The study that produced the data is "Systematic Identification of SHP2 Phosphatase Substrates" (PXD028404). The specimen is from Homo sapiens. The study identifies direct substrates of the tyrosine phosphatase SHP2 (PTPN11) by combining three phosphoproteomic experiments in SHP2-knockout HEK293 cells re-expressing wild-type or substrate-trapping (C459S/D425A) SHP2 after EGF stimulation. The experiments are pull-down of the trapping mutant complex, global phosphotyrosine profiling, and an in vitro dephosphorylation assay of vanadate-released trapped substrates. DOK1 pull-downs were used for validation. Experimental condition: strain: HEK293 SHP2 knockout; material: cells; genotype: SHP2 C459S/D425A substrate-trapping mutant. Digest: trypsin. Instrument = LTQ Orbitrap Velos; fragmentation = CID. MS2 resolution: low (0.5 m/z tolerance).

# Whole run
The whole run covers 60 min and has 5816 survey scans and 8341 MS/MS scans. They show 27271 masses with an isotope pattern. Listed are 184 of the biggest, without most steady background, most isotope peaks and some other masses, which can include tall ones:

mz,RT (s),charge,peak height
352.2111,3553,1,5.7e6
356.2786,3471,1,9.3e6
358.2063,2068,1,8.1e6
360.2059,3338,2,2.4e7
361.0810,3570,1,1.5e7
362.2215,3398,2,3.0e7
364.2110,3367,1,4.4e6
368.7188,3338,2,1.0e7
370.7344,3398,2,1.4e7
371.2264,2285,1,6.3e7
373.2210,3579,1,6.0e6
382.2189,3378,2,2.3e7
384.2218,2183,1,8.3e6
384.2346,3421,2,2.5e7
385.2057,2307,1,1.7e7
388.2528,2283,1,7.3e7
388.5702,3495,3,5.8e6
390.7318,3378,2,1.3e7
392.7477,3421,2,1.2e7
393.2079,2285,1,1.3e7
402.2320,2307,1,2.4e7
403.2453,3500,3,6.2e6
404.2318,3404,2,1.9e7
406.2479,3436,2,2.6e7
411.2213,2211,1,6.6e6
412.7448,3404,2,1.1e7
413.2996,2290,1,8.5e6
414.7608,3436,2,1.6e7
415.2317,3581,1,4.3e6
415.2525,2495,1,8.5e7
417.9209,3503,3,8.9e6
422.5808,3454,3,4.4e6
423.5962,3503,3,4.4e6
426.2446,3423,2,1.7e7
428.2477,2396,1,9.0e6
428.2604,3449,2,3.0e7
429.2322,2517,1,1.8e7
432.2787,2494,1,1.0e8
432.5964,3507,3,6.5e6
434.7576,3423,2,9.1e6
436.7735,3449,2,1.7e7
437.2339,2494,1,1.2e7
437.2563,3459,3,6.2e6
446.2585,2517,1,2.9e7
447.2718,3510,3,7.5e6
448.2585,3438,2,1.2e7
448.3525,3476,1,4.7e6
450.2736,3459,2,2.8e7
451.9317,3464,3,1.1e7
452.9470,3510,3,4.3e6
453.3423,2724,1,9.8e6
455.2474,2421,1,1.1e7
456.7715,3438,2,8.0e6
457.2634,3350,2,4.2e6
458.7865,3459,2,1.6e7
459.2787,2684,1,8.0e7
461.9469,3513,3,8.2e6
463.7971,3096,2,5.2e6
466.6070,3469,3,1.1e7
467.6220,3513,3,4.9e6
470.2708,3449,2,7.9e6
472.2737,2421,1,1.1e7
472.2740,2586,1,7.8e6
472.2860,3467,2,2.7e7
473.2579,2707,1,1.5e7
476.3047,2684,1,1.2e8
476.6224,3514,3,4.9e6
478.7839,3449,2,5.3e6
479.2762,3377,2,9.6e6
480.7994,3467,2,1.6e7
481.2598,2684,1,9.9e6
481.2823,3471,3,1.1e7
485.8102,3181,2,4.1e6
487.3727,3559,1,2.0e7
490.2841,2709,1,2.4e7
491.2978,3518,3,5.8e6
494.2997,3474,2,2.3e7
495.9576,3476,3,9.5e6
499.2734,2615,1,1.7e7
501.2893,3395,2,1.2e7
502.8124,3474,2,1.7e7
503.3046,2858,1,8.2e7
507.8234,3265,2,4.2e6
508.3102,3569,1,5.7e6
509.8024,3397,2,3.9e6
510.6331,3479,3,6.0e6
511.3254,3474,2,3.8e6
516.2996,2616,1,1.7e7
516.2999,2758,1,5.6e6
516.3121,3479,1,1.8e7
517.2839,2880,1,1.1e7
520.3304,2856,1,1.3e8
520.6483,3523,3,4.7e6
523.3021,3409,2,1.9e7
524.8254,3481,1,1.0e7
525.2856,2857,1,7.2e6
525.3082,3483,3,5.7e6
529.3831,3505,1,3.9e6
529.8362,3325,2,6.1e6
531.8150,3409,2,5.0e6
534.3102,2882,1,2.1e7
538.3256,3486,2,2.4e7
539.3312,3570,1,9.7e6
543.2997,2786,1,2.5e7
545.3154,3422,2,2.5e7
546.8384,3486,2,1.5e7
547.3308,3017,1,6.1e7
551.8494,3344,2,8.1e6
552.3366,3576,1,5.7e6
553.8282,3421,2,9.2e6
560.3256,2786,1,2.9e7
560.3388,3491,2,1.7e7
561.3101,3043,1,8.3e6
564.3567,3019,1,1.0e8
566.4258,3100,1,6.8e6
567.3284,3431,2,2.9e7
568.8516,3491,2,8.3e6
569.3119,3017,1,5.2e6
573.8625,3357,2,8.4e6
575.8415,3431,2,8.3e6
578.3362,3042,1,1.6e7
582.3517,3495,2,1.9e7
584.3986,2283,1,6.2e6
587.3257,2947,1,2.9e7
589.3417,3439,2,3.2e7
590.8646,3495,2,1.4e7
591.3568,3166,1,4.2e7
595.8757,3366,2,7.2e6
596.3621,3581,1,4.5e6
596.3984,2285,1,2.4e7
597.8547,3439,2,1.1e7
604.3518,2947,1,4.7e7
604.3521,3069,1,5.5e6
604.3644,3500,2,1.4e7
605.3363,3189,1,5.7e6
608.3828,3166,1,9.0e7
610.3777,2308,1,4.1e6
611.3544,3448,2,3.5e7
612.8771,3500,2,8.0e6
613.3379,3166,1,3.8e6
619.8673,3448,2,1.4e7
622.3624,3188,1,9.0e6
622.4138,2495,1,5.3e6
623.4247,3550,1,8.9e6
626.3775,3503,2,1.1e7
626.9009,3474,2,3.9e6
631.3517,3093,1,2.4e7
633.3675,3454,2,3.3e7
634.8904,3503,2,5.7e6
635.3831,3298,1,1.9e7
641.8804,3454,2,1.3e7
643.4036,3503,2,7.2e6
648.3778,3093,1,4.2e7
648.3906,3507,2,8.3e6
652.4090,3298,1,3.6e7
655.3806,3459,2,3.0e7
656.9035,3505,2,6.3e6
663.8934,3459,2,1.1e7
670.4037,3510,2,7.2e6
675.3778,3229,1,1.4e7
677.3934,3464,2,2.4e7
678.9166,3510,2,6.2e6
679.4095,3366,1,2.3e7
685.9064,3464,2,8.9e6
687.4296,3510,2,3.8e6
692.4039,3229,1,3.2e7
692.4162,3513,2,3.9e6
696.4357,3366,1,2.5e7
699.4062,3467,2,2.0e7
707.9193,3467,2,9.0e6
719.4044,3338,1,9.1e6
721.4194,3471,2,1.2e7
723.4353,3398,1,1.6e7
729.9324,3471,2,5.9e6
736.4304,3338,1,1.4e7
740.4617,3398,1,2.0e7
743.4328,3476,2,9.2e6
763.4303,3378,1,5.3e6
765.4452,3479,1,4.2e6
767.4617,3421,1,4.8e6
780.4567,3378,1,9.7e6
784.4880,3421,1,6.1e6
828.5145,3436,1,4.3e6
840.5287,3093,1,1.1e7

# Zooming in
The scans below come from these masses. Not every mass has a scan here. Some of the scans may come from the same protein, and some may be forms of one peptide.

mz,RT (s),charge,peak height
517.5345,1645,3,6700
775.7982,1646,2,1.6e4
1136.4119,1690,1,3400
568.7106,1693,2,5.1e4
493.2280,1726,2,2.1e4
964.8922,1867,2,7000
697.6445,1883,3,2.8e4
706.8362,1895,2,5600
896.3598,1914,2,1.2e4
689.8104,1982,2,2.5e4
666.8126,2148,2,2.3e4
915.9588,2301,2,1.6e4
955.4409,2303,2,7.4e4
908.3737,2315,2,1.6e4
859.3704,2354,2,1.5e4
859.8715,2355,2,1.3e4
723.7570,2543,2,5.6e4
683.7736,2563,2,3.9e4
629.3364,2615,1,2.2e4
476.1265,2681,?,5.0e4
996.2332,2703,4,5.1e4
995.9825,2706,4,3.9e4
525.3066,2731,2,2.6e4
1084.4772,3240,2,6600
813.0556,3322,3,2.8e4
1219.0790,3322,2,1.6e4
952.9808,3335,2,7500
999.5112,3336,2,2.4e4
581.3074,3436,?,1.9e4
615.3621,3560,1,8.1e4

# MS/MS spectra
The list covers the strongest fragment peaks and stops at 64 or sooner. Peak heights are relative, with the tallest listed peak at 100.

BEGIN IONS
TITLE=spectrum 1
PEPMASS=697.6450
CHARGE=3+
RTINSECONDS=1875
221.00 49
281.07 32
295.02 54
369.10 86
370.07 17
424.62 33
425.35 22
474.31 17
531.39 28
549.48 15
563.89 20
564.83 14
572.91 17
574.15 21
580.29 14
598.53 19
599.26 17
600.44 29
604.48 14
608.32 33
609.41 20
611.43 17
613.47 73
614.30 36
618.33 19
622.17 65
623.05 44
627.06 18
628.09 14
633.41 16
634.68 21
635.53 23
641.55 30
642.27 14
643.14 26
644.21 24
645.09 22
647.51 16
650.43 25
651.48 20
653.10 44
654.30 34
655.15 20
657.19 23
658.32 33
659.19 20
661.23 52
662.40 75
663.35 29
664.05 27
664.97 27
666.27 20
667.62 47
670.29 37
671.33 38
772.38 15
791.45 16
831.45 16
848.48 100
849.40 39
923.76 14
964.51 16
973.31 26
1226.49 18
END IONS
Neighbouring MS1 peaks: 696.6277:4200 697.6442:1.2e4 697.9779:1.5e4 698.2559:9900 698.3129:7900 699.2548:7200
Peptide matches:
1. EDSARVY[Phospho]ENVGLM[Oxidation]QQQK	high
From: Tyrosine-protein phosphatase non-receptor type 11 (PTPN11, Q06124)
Explained peaks: 791.45 y6 | 848.48 y7 | 474.31 y8++ | 658.32 b6 | 572.91 b9++ | 622.17 b10++ | 831.45 y7-NH3 | 613.47 b10-H2O++ | 531.39 y4 or y9++ | 563.89 b9-H2O++ or y13+++ | 973.31 b16++ or y16-NH3++ | 849.40 y7 M+1

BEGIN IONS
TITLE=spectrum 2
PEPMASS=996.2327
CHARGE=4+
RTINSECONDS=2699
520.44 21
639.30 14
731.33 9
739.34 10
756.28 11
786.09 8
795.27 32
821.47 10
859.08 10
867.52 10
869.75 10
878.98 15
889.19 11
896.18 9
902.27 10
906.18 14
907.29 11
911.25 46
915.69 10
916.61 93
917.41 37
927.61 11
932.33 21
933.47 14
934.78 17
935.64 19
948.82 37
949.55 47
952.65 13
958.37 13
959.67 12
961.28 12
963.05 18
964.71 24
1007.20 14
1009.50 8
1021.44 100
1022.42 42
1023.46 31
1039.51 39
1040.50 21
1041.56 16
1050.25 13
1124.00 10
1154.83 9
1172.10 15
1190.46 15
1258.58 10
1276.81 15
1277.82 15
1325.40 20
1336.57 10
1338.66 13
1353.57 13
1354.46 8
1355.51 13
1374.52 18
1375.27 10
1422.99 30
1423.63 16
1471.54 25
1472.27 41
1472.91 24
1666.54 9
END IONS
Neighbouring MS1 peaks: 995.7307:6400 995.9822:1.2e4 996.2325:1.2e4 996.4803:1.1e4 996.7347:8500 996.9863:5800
Peptide matches:
1. RY[Phospho]EPIQATPPPPPLPSQY[Phospho]AQPSQPVTSASLHIHSK via the M+2 peak	low
2. RY[Phospho]EPIQATPPPPPLPS[Phospho]QYAQPSQPVTSASLHIHSK via the M+2 peak	very low
3. RY[Phospho]EPIQATPPPPPLPSQYAQPS[Phospho]QPVTSASLHIHSK via the M+2 peak	very low
From: Tight junction protein 1 (TJP1, Q07157)
Explained peaks for the leading candidate: 821.47 y7 | 1276.81 y12 | 795.27 y15++ | 1172.10 y21++ | 1374.52 y25++ | 916.61 y25+++ | 1422.99 y26++ | 948.82 y26+++ | 1471.54 y27++ | 739.34 b5 | 867.52 b6 | 1039.51 b8 | 520.44 b8++ | 911.25 b16++ | 1021.44 b8-H2O | 859.08 y16++ or b15-H2O++ | 1022.42 b8-H2O M+1 | 1040.50 b8 M+1 | 1277.82 y12 M+1

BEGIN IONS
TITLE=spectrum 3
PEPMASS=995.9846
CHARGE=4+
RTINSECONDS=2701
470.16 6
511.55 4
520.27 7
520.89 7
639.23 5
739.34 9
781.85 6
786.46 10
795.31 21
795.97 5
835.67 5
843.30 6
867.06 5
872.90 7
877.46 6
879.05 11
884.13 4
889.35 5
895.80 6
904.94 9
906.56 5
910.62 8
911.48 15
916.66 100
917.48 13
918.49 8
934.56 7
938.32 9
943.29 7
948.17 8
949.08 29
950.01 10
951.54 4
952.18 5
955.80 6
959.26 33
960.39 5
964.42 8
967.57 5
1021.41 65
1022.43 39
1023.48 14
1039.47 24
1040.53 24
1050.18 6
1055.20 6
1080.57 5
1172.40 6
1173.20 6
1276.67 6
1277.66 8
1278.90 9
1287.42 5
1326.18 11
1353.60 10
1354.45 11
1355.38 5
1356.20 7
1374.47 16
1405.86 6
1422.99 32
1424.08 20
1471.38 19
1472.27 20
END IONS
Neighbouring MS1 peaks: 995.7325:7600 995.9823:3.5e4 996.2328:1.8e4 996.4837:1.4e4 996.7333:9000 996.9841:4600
Peptide matches:
1. RY[Phospho]EPIQATPPPPPLPSQY[Phospho]AQPSQPVTSASLHIHSK via the M+1 peak	low
2. RY[Phospho]EPIQATPPPPPLPSQYAQPS[Phospho]QPVTSASLHIHSK via the M+1 peak	very low
3. RY[Phospho]EPIQATPPPPPLPS[Phospho]QYAQPSQPVTSASLHIHSK via the M+1 peak	very low
4. RY[Phospho]EPIQATPPPPPLPSQYAQPS[Phospho]Q[Deamidated]PVTSASLHIHSK	very low
From: Tight junction protein 1 (TJP1, Q07157), if the peptide is right
Explained peaks for the leading candidate: 1080.57 y10 | 1276.67 y12 | 795.31 y15++ | 1172.40 y21++ | 1374.47 y25++ | 916.66 y25+++ | 1422.99 y26++ | 949.08 y26+++ | 1471.38 y27++ | 739.34 b5 | 938.32 b7 | 1039.47 b8 | 520.27 b8++ | 911.48 b16++ | 1278.90 b34+++ | 1021.41 b8-H2O | 1022.43 b8-H2O M+1

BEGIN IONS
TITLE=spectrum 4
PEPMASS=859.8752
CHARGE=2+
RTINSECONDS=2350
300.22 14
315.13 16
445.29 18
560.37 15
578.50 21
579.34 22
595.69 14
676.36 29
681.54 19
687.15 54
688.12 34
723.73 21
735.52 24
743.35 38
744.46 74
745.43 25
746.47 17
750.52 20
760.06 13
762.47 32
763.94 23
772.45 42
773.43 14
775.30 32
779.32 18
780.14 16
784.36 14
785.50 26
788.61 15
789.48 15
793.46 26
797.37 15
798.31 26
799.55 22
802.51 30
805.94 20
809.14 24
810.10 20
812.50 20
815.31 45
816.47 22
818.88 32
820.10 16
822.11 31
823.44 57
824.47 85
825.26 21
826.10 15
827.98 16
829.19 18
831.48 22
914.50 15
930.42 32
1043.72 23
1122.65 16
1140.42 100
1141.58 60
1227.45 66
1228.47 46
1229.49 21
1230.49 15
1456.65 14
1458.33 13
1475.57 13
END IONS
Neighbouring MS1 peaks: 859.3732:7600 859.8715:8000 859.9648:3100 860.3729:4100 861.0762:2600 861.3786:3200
Peptide matches:
1. TEIM[Oxidation]SPLY[Phospho]QDEAPK via the M+1 peak	very high
From: pre-rRNA 2'-O-ribose RNA methyltransferase FTSJ3 (FTSJ3, Q8IY81)
Explained peaks: 315.13 y3 | 687.15 y6 | 930.42 y7 | 1140.42 y9 | 1227.45 y10 | 744.46 y12++ | 560.37 b5-H2O | 1456.65 b12-H2O | 1141.58 y9 M+1 | 1228.47 y10 M+1

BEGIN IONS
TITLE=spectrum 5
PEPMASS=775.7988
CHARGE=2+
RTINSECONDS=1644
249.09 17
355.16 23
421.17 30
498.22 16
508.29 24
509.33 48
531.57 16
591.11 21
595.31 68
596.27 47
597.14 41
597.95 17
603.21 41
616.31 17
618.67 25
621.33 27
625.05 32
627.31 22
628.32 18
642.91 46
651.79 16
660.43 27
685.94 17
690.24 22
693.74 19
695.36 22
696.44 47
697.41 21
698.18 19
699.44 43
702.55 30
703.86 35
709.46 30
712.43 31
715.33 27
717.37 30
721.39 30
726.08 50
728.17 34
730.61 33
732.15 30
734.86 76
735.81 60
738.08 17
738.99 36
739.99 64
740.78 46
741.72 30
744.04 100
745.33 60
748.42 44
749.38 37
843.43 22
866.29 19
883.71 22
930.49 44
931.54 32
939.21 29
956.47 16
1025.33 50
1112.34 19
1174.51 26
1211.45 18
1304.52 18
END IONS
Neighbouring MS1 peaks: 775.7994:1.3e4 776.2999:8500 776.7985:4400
Peptide matches:
1. FTEY[Phospho]SM[Oxidation]TSSVM[Oxidation]R	very high
From: Protein LTV1 homolog (LTV1, Q96GA3)
Explained peaks: 421.17 y3 | 508.29 y4 | 595.31 y5 | 696.44 y6 | 843.43 y7 | 930.49 y8 | 651.79 y10++ | 702.55 y11++ | 249.09 b2 | 621.33 b4 | 956.47 b7 | 603.21 b4-H2O | 690.24 b5-H2O | 1112.34 b9-H2O | 1211.45 b10-H2O | 697.41 y6 M+1 | 931.54 y8 M+1

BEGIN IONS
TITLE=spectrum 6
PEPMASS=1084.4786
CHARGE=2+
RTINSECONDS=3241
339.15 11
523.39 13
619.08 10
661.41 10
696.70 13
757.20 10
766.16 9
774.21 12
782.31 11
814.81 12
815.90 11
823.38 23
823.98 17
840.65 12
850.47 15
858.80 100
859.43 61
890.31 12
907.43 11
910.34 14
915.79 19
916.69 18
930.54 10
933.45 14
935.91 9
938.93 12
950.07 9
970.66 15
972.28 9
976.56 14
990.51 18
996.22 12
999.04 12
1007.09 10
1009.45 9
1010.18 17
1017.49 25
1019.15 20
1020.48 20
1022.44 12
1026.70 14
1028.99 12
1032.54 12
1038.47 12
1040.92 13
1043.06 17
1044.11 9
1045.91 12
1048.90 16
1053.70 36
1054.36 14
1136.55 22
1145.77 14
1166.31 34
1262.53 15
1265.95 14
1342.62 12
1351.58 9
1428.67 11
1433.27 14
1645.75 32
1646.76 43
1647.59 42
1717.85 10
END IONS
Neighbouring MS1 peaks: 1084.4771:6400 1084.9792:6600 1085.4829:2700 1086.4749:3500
Peptide matches:
1. [Gln->pyro-Glu]-QNLLAPQNAVSS[Phospho]EETNDFK	very low
2. [Gln->pyro-Glu]-QNLLAPQNAVS[Phospho]SEETNDFK	very low
3. [Gln->pyro-Glu]-QNLLAPQNAVSSEET[Phospho]NDFK	very low
From: Osteopontin (SPP1, P10451)
Explained peaks for the leading candidate: 1136.55 y9 | 1645.75 y14 | 823.38 y14++ | 858.80 y15++ | 972.28 y17++ | 1028.99 y18++ | 339.15 b3 | 933.45 b9 | 1032.54 b10 | 1038.47 y9-H3PO4 | 523.39 y4 or b5

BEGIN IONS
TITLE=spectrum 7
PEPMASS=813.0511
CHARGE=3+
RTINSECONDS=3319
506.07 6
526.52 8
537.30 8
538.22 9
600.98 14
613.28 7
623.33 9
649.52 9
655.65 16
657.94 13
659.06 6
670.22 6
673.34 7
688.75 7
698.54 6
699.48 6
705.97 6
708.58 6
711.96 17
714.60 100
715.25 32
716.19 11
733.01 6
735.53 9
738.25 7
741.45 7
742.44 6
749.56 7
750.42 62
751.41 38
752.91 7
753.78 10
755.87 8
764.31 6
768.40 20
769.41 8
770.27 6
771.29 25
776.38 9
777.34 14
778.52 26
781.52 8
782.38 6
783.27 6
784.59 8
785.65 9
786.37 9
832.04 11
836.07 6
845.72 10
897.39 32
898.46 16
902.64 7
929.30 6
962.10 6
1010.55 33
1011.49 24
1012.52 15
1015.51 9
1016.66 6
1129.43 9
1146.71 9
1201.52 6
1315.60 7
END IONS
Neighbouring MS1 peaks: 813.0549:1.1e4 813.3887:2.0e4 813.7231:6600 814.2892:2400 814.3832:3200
Peptide matches:
1. PNEPVSDYINANIIM[Oxidation]PEFETK	high
From: Tyrosine-protein phosphatase non-receptor type 11 (PTPN11, Q06124)
Explained peaks: 750.42 y6 | 897.39 y7 | 1010.55 y8 | 711.96 y12++ | 768.40 y13++ | 537.30 b5 | 1015.51 b9 | 1129.43 b10 | 600.98 b11++ | 657.94 b12++ | 714.60 b13++ | 771.29 b14++ | 751.41 y6 M+1 | 898.46 y7 M+1 | 1011.49 y8 M+1 | 1016.66 b9 M+1

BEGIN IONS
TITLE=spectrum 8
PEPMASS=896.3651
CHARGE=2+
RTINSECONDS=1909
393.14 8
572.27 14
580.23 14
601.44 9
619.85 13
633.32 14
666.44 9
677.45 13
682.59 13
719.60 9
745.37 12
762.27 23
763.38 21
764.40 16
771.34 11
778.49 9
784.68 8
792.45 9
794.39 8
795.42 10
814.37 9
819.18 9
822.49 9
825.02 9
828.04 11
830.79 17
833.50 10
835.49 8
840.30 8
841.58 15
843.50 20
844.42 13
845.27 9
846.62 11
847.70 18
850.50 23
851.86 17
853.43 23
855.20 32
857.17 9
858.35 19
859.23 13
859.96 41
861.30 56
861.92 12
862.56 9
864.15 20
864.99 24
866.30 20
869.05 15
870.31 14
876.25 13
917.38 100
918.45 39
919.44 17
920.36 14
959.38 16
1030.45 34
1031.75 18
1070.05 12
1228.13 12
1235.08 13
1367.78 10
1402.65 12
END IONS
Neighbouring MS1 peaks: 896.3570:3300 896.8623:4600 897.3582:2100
Peptide matches:
1. M[Oxidation]QNNEELPTY[Phospho]EEAK	high
2. M[Oxidation]QNNEELPT[Phospho]YEEAK	very low
From: Angiomotin (AMOT, Q4VCS5)
Explained peaks for the leading candidate: 917.38 y7 | 1030.45 y8 | 580.23 y9++ | 1402.65 y11 | 633.32 b5 | 762.27 b6 | 745.37 b6-NH3 | 858.35 b7-NH3 | 859.23 b7-NH3 M+1 | 918.45 y7 M+1

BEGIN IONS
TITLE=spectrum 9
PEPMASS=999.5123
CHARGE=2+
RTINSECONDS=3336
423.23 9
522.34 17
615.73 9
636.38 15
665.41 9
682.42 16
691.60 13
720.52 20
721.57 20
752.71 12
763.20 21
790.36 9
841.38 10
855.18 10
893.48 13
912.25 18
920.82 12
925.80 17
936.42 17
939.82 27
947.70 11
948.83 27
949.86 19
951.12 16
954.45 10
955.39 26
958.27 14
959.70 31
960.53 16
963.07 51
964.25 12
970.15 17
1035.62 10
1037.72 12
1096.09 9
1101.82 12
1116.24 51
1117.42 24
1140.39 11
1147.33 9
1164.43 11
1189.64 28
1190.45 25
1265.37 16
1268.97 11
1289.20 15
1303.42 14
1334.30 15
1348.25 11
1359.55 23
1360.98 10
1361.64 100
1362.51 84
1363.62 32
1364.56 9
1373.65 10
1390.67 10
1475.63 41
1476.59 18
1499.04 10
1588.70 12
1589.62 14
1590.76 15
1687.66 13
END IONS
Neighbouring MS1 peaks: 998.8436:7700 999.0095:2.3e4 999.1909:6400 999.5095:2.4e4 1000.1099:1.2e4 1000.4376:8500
Peptide matches:
1. VPIVINPNAY[Phospho]DNLAIYK via the M+1 peak	very high
From: Inactive tyrosine-protein kinase PEAK1 (PEAK1, Q9H792)
Explained peaks: 423.23 y3 | 721.57 y6 | 1361.64 y11 | 1475.63 y12 | 1588.70 y13 | 522.34 b5 | 636.38 b6 | 1390.67 b12 | 1373.65 b12-NH3 | 1687.66 y14 or b15 | 1362.51 y11 M+1 | 1476.59 y12 M+1 | 1589.62 y13 M+1

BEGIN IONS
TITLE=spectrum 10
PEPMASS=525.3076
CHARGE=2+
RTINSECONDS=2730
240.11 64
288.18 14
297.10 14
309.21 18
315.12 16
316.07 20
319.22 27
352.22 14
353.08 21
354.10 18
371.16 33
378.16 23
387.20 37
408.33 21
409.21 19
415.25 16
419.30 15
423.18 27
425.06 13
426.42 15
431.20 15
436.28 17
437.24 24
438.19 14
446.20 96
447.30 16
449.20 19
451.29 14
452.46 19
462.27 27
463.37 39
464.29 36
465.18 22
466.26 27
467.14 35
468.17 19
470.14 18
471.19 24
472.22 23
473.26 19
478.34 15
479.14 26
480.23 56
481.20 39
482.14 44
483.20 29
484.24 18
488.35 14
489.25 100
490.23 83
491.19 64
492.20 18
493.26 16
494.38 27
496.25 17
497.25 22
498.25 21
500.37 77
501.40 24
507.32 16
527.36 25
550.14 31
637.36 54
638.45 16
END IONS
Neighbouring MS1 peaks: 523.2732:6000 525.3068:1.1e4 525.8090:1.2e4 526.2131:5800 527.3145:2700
Peptide matches:
1. S[Phospho]GLLVLVIR	high
From: Obscurin (OBSCN, Q5VST9)
Explained peaks: 288.18 y2 | 387.20 y3 | 500.37 y4 | 550.14 b5 | 240.11 b3-H3PO4 | 353.08 b4-H3PO4 | 501.40 y4 M+1

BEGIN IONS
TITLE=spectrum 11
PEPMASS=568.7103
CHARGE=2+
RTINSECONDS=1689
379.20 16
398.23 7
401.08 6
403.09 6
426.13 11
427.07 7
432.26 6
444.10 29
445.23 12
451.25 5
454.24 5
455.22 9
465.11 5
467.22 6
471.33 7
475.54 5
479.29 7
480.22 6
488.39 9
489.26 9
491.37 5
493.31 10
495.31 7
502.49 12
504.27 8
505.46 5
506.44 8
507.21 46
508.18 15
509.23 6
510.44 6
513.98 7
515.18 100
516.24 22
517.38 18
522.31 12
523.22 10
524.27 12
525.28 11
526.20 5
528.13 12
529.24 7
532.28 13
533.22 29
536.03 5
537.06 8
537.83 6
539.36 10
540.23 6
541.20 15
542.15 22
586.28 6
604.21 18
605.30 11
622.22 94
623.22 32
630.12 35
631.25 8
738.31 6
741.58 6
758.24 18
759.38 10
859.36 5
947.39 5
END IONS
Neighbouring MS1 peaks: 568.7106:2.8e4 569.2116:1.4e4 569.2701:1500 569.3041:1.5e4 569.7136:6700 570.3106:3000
Peptide matches:
1. Y[Phospho]SLADQTSGD	high
2. YS[Phospho]LADQTSGD	very low
From: Tyrosine-protein phosphatase non-receptor type 11 (PTPN11, Q06124)
Explained peaks for the leading candidate: 379.20 y4 | 507.21 y5 | 622.22 y6 | 444.10 b3 | 515.18 b4 | 630.12 b5 | 758.24 b6 | 859.36 b7 | 604.21 y6-H2O | 426.13 b3-H2O | 445.23 b3 M+1 | 508.18 y5 M+1 | 516.24 b4 M+1 | 623.22 y6 M+1 | 631.25 b5 M+1 | 759.38 b6 M+1

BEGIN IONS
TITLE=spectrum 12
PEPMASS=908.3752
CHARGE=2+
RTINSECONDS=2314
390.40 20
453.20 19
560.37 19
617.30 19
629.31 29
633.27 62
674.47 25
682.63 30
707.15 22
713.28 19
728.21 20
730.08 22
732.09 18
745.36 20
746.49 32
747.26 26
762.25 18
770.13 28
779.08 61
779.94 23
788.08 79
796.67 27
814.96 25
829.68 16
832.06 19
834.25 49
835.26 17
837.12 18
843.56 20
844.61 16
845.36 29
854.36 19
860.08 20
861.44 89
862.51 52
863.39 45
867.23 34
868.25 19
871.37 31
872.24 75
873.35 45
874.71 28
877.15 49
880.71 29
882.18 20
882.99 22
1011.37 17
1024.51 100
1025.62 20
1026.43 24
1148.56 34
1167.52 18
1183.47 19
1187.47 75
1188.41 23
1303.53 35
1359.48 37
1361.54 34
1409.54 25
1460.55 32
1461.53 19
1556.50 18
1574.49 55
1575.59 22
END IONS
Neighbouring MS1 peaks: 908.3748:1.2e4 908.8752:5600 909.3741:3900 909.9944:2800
Peptide matches:
1. IQNTGDYYDLY[Phospho]GGEK	very high
From: Tyrosine-protein phosphatase non-receptor type 11 (PTPN11, Q06124)
Explained peaks: 390.40 y4 | 633.27 y5 | 746.49 y6 | 861.44 y7 | 1024.51 y8 | 1187.47 y9 | 1359.48 y11 | 1460.55 y12 | 1574.49 y13 | 788.08 y13++ | 629.31 b6 | 1183.47 b10 | 1409.54 b11-NH3 | 862.51 y7 M+1 | 1025.62 y8 M+1 | 1188.41 y9 M+1 | 1461.53 y12 M+1 | 1575.59 y13 M+1

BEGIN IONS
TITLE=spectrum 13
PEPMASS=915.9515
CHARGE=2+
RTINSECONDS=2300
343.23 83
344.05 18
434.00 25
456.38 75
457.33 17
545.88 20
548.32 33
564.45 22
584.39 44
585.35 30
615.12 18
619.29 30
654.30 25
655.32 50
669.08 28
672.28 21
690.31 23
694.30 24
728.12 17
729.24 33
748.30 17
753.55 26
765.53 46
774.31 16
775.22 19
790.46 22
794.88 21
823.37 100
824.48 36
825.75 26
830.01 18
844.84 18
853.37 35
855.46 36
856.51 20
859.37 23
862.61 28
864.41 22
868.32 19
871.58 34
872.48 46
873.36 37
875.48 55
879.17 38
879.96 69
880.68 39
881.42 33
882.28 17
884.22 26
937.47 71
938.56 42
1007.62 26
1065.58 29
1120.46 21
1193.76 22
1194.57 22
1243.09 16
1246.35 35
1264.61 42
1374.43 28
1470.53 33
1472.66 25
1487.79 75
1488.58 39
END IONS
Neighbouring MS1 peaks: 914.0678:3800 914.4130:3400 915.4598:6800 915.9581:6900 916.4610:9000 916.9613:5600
Peptide matches:
1. SVTDYAQQNPAAQIPAR via the M+1 peak	high
From: Isoform 6 of Unconventional myosin-VI (MYO6, Q9UM54-6)
Explained peaks: 343.23 y3 | 456.38 y4 | 584.39 y5 | 655.32 y6 | 823.37 y8 | 937.47 y9 | 1065.58 y10 | 1193.76 y11 | 1264.61 y12 | 765.53 b7 | 1007.62 b9 | 1374.43 b13 | 1487.79 b14 | 548.32 b5-H2O | 619.29 b6-H2O | 748.30 b7-NH3 | 457.33 y4 M+1 | 824.48 y8 M+1 | 938.56 y9 M+1

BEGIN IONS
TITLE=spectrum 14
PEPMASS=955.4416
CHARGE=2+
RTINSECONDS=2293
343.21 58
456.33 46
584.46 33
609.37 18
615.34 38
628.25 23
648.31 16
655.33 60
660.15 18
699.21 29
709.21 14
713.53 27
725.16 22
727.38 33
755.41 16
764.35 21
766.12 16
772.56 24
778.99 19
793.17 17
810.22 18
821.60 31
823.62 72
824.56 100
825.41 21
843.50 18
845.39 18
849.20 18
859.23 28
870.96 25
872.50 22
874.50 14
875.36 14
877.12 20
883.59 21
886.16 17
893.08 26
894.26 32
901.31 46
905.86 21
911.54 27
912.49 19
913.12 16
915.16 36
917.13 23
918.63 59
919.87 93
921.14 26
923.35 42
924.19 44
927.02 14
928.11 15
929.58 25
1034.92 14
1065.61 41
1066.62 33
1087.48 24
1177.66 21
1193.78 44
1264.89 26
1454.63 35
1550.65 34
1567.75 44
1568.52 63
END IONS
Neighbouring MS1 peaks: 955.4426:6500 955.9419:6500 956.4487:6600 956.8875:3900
Peptide matches:
1. S[Phospho]VTDYAQQNPAAQIPAR	low
2. SVTDY[Phospho]AQQNPAAQIPAR	very low
3. SVT[Phospho]DYAQQNPAAQIPAR	very low
From: Isoform 6 of Unconventional myosin-VI (MYO6, Q9UM54-6)
Explained peaks for the leading candidate: 343.21 y3 | 456.33 y4 | 584.46 y5 | 655.33 y6 | 823.62 y8 | 1065.61 y10 | 1193.78 y11 | 845.39 b7 | 1087.48 b9 | 1454.63 b13 | 1567.75 b14 | 628.25 b5-H2O | 699.21 b6-H2O | 1550.65 b14-NH3 | 1066.62 y10 M+1

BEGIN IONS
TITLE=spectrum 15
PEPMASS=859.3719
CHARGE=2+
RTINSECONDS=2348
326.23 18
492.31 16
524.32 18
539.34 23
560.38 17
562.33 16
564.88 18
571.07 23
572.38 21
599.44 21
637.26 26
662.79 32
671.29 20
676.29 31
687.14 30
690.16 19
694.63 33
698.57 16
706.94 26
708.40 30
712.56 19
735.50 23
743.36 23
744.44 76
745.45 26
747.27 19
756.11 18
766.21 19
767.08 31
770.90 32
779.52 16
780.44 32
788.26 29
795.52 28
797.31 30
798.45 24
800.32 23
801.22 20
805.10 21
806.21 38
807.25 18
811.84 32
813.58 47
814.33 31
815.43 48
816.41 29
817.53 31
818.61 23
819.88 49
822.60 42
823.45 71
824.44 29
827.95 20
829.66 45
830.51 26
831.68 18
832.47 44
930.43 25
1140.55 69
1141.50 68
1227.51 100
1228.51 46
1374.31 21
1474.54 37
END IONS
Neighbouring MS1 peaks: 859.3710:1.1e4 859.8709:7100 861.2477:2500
Peptide matches:
1. TEIM[Oxidation]SPLY[Phospho]QDEAPK	very high
From: pre-rRNA 2'-O-ribose RNA methyltransferase FTSJ3 (FTSJ3, Q8IY81)
Explained peaks: 687.14 y6 | 930.43 y7 | 1140.55 y9 | 571.07 y9++ | 1227.51 y10 | 1374.31 y11 | 744.44 y12++ | 788.26 b7 | 1474.54 b12 | 326.23 b3-H2O | 560.38 b5-H2O | 1228.51 y10 M+1

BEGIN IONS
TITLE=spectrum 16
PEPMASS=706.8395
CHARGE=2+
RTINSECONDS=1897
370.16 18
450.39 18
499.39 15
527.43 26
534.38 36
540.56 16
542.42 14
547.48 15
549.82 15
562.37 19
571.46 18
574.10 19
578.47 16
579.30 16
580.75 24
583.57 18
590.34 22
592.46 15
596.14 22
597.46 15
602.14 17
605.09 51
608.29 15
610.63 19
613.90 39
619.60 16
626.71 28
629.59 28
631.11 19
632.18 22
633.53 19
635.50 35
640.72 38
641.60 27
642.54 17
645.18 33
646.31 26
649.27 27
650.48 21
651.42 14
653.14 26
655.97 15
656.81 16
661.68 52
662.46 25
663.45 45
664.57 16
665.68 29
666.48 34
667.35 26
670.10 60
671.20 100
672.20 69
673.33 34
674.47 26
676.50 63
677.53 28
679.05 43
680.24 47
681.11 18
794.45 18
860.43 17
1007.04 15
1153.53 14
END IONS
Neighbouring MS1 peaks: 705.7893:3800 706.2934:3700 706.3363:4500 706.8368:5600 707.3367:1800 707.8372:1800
Peptide matches: not identified

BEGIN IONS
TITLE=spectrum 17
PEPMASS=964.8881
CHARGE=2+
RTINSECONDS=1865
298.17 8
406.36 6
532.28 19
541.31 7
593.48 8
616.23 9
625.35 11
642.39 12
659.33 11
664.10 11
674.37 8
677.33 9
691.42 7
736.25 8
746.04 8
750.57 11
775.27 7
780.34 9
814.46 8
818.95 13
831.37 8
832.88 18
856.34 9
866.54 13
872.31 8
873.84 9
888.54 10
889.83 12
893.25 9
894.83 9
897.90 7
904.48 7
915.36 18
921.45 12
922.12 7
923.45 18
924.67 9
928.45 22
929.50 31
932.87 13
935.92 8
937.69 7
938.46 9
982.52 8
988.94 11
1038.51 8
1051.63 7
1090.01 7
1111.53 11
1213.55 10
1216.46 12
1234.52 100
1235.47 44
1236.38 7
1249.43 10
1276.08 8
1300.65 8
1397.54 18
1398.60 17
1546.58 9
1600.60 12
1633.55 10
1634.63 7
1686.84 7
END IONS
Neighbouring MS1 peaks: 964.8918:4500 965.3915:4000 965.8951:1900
Peptide matches:
1. NQSTTYPVY[Phospho]TESTDDK	moderate
2. NQSTTYPVYTEST[Phospho]DDK	very low
From: Adenomatous polyposis coli protein (APC, P25054)
Explained peaks for the leading candidate: 1038.51 y8 | 1234.52 y10 | 1397.54 y11 | 1686.84 y14 | 532.28 b5 | 1216.46 y10-H2O | 775.27 b7-NH3 | 677.33 b6-H2O or y6-NH3 | 1398.60 y11 M+1

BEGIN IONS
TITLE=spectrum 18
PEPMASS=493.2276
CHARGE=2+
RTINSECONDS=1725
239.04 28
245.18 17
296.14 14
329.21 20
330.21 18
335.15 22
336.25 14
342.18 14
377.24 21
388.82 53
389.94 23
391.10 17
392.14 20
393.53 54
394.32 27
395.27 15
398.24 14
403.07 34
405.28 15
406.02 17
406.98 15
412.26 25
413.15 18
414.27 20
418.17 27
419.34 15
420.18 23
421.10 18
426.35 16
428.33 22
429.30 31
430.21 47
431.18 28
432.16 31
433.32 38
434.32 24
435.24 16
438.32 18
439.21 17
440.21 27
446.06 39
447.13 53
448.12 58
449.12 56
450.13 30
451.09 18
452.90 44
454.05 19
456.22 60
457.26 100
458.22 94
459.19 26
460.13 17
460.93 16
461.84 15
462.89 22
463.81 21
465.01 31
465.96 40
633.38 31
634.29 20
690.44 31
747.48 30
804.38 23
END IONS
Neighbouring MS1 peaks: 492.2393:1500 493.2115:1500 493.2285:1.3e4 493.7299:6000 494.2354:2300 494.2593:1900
Peptide matches: no confident match

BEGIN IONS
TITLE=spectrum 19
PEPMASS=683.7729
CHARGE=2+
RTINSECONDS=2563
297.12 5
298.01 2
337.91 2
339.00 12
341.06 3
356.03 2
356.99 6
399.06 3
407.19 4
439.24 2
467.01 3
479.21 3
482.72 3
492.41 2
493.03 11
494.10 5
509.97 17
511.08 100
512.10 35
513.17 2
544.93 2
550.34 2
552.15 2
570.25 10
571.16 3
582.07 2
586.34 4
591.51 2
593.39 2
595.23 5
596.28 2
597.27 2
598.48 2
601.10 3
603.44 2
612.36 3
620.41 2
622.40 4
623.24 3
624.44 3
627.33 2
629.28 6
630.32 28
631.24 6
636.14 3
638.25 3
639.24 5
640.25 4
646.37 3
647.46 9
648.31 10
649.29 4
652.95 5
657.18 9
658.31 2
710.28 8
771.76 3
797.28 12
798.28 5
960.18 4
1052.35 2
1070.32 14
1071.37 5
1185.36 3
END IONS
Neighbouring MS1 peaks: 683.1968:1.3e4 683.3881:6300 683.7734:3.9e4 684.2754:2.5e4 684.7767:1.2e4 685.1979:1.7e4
Peptide matches:
1. DYQYSDQGIDY	very high
From: Calponin-3 (CNN3, Q15417)
Explained peaks: 297.12 y2 | 595.23 y5 | 710.28 y6 | 797.28 y7 | 407.19 b3 | 570.25 b4 | 657.18 b5 | 1070.32 b9 | 1185.36 b10 | 552.15 b4-H2O | 639.24 b5-H2O | 1052.35 b9-H2O | 571.16 b4 M+1 | 596.28 y5 M+1 | 658.31 b5 M+1 | 798.28 y7 M+1

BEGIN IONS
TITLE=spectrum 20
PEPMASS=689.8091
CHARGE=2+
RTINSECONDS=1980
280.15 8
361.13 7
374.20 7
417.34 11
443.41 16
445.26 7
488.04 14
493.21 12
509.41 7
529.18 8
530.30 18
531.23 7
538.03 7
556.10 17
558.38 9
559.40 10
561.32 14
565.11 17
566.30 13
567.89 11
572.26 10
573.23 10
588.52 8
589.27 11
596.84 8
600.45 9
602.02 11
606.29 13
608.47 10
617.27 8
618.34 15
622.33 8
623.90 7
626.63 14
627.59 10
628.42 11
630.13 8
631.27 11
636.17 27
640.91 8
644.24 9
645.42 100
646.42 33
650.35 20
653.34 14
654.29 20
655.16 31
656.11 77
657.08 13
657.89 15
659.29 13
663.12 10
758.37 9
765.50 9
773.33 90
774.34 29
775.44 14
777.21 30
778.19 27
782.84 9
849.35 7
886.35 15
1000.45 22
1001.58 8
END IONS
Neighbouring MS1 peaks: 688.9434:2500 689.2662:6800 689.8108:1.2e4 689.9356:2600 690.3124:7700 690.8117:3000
Peptide matches:
1. YSQNIY[Phospho]IQNR	very high
From: Plakophilin-2 (PKP2, Q99959)
Explained peaks: 417.34 y3 | 530.30 y4 | 773.33 y5 | 886.35 y6 | 1000.45 y7 | 608.47 y9++ | 493.21 b4 | 606.29 b5 | 849.35 b6 | 361.13 b3-H2O | 589.27 b5-NH3 | 531.23 y4 M+1 | 774.34 y5 M+1 | 1001.58 y7 M+1

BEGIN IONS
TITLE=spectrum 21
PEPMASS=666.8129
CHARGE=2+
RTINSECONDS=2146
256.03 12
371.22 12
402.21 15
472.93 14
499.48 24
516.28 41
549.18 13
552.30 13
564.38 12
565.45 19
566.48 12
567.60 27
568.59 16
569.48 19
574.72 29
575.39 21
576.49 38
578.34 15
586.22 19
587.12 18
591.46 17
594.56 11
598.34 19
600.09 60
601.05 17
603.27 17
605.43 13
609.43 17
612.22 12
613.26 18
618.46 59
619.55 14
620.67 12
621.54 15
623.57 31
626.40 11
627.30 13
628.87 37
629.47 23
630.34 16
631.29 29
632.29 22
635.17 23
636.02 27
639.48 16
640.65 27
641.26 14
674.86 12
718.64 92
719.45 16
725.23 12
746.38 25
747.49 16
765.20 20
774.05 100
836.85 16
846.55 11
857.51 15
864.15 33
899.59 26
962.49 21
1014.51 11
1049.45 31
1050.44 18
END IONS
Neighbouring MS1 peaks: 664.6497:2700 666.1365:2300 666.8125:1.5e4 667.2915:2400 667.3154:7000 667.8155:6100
Peptide matches:
1. ALVSSES[Phospho]YLQR	low
2. ALVSSESY[Phospho]LQR	very low
From: Rho guanine nucleotide exchange factor 5 (ARHGEF5, Q12774), if the peptide is right
Explained peaks for the leading candidate: 746.38 y5 | 962.49 y7 | 1049.45 y8 | 371.22 b4

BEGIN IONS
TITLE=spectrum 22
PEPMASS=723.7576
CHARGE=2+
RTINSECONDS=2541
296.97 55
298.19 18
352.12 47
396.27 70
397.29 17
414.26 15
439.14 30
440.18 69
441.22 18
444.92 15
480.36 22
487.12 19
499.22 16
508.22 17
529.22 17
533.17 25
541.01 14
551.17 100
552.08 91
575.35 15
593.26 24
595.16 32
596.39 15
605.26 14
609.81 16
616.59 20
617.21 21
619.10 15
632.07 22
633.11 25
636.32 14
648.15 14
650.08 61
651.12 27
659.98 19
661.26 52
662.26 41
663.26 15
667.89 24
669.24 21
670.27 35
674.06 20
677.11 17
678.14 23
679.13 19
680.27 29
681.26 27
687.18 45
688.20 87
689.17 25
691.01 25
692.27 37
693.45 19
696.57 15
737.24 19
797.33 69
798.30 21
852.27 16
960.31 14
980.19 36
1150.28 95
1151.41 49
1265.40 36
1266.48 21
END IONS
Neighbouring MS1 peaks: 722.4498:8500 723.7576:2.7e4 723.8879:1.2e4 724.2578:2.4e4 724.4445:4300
Relative to scan 19, the neutral mass is about 79.97 Da heavier. The peaks in common include scan 19's y2, y5 and y7. Shifted by that mass: that scan's b3 to 487.12, b4 to 650.08, b5 to 737.24, b9 to 1150.28, b10 to 1265.40.
Peptide matches:
1. DY[Phospho]QYSDQGIDY	high
2. DYQY[Phospho]SDQGIDY	very low
From: Calponin-3 (CNN3, Q15417)
Explained peaks for the leading candidate: 296.97 y2 | 595.16 y5 | 797.33 y7 | 960.31 y8 | 487.12 b3 | 650.08 b4 | 737.24 b5 | 852.27 b6 | 980.19 b7 | 1150.28 b9 | 1265.40 b10 | 632.07 b4-H2O | 633.11 b4-NH3 | 651.12 b4 M+1 | 798.30 y7 M+1 | 1151.41 b9 M+1 | 1266.48 b10 M+1

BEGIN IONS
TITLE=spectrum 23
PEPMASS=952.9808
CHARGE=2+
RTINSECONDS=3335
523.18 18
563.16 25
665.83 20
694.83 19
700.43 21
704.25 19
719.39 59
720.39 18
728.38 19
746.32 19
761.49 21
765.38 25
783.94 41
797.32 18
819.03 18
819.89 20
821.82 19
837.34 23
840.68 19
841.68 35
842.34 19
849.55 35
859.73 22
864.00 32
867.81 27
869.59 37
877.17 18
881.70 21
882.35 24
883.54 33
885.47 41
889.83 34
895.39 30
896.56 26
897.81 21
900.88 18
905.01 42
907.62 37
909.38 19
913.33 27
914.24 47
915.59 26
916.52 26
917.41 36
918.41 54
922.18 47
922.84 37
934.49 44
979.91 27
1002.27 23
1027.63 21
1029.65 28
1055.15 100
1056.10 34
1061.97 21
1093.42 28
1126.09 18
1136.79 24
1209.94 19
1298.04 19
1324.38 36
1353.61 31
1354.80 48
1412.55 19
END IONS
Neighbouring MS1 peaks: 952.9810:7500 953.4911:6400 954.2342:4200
Peptide matches:
1. HFHLLSDGSNTLSVSYK	high
From: Sodium-dependent neutral amino acid transporter SLC6A17 (SLC6A17, Q9H1V8)
Explained peaks: 797.32 y7 | 907.62 b8

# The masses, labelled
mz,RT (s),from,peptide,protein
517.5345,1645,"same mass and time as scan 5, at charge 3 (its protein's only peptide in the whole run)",FTEY[Phospho]SM[Oxidation]TSSVM[Oxidation]R,LTV1 (rests on one peptide)
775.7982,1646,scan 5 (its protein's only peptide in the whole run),FTEY[Phospho]SM[Oxidation]TSSVM[Oxidation]R,LTV1 (rests on one peptide)
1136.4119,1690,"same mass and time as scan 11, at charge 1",Y[Phospho]SLADQTSGD (site uncertain),PTPN11
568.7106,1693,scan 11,Y[Phospho]SLADQTSGD (site uncertain),PTPN11
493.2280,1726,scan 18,not assigned,-
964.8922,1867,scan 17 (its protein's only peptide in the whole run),NQSTTYPVY[Phospho]TESTDDK (site uncertain),APC (rests on one peptide)
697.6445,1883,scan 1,EDSARVY[Phospho]ENVGLM[Oxidation]QQQK,PTPN11
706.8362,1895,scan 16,not assigned,-
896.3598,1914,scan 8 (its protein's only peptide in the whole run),M[Oxidation]QNNEELPTY[Phospho]EEAK (site uncertain),AMOT (rests on one peptide)
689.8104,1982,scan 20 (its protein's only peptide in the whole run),YSQNIY[Phospho]IQNR,PKP2 (rests on one peptide)
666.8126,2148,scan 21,ALVSSES[Phospho]YLQR (uncertain),"ARHGEF5, if the peptide is right"
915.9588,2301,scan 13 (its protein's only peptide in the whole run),SVTDYAQQNPAAQIPAR via the M+1 peak,MYO6 (rests on one peptide)
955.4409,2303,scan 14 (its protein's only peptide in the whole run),S[Phospho]VTDYAQQNPAAQIPAR (site uncertain),MYO6 (rests on one peptide)
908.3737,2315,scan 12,IQNTGDYYDLY[Phospho]GGEK,PTPN11
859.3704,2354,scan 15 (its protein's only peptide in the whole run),TEIM[Oxidation]SPLY[Phospho]QDEAPK,FTSJ3 (rests on one peptide)
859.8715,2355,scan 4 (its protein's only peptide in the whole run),TEIM[Oxidation]SPLY[Phospho]QDEAPK via the M+1 peak,FTSJ3 (rests on one peptide)
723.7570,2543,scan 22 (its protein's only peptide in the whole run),DY[Phospho]QYSDQGIDY (site uncertain),CNN3 (rests on one peptide)
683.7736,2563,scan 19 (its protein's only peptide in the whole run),DYQYSDQGIDY,CNN3 (rests on one peptide)
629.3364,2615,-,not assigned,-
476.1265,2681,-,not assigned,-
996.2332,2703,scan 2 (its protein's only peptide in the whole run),RY[Phospho]EPIQATPPPPPLPSQY[Phospho]AQPSQPVTSASLHIHSK via the M+2 peak (site uncertain),TJP1 (rests on one peptide)
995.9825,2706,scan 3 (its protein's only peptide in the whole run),RY[Phospho]EPIQATPPPPPLPSQY[Phospho]AQPSQPVTSASLHIHSK via the M+1 peak (uncertain),"TJP1, if the peptide is right (rests on one peptide)"
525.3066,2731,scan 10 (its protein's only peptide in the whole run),S[Phospho]GLLVLVIR,OBSCN (rests on one peptide)
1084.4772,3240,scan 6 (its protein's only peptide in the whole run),[Gln->pyro-Glu]-QNLLAPQNAVSS[Phospho]EETNDFK (site uncertain),SPP1 (rests on one peptide)
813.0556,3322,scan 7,PNEPVSDYINANIIM[Oxidation]PEFETK,PTPN11
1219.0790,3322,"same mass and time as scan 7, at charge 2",PNEPVSDYINANIIM[Oxidation]PEFETK,PTPN11
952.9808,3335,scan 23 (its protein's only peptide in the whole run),HFHLLSDGSNTLSVSYK,SLC6A17 (rests on one peptide)
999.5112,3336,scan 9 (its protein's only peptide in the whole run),VPIVINPNAY[Phospho]DNLAIYK via the M+1 peak,PEAK1 (rests on one peptide)
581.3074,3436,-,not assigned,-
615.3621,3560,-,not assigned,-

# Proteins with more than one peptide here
- Scans 1, 7, 11 and 12: 4 peptides of Tyrosine-protein phosphatase non-receptor type 11 (PTPN11, Q06124). These scans cover residues 56-70, 297-317, 547-556 and 574-590 of its 593 residues.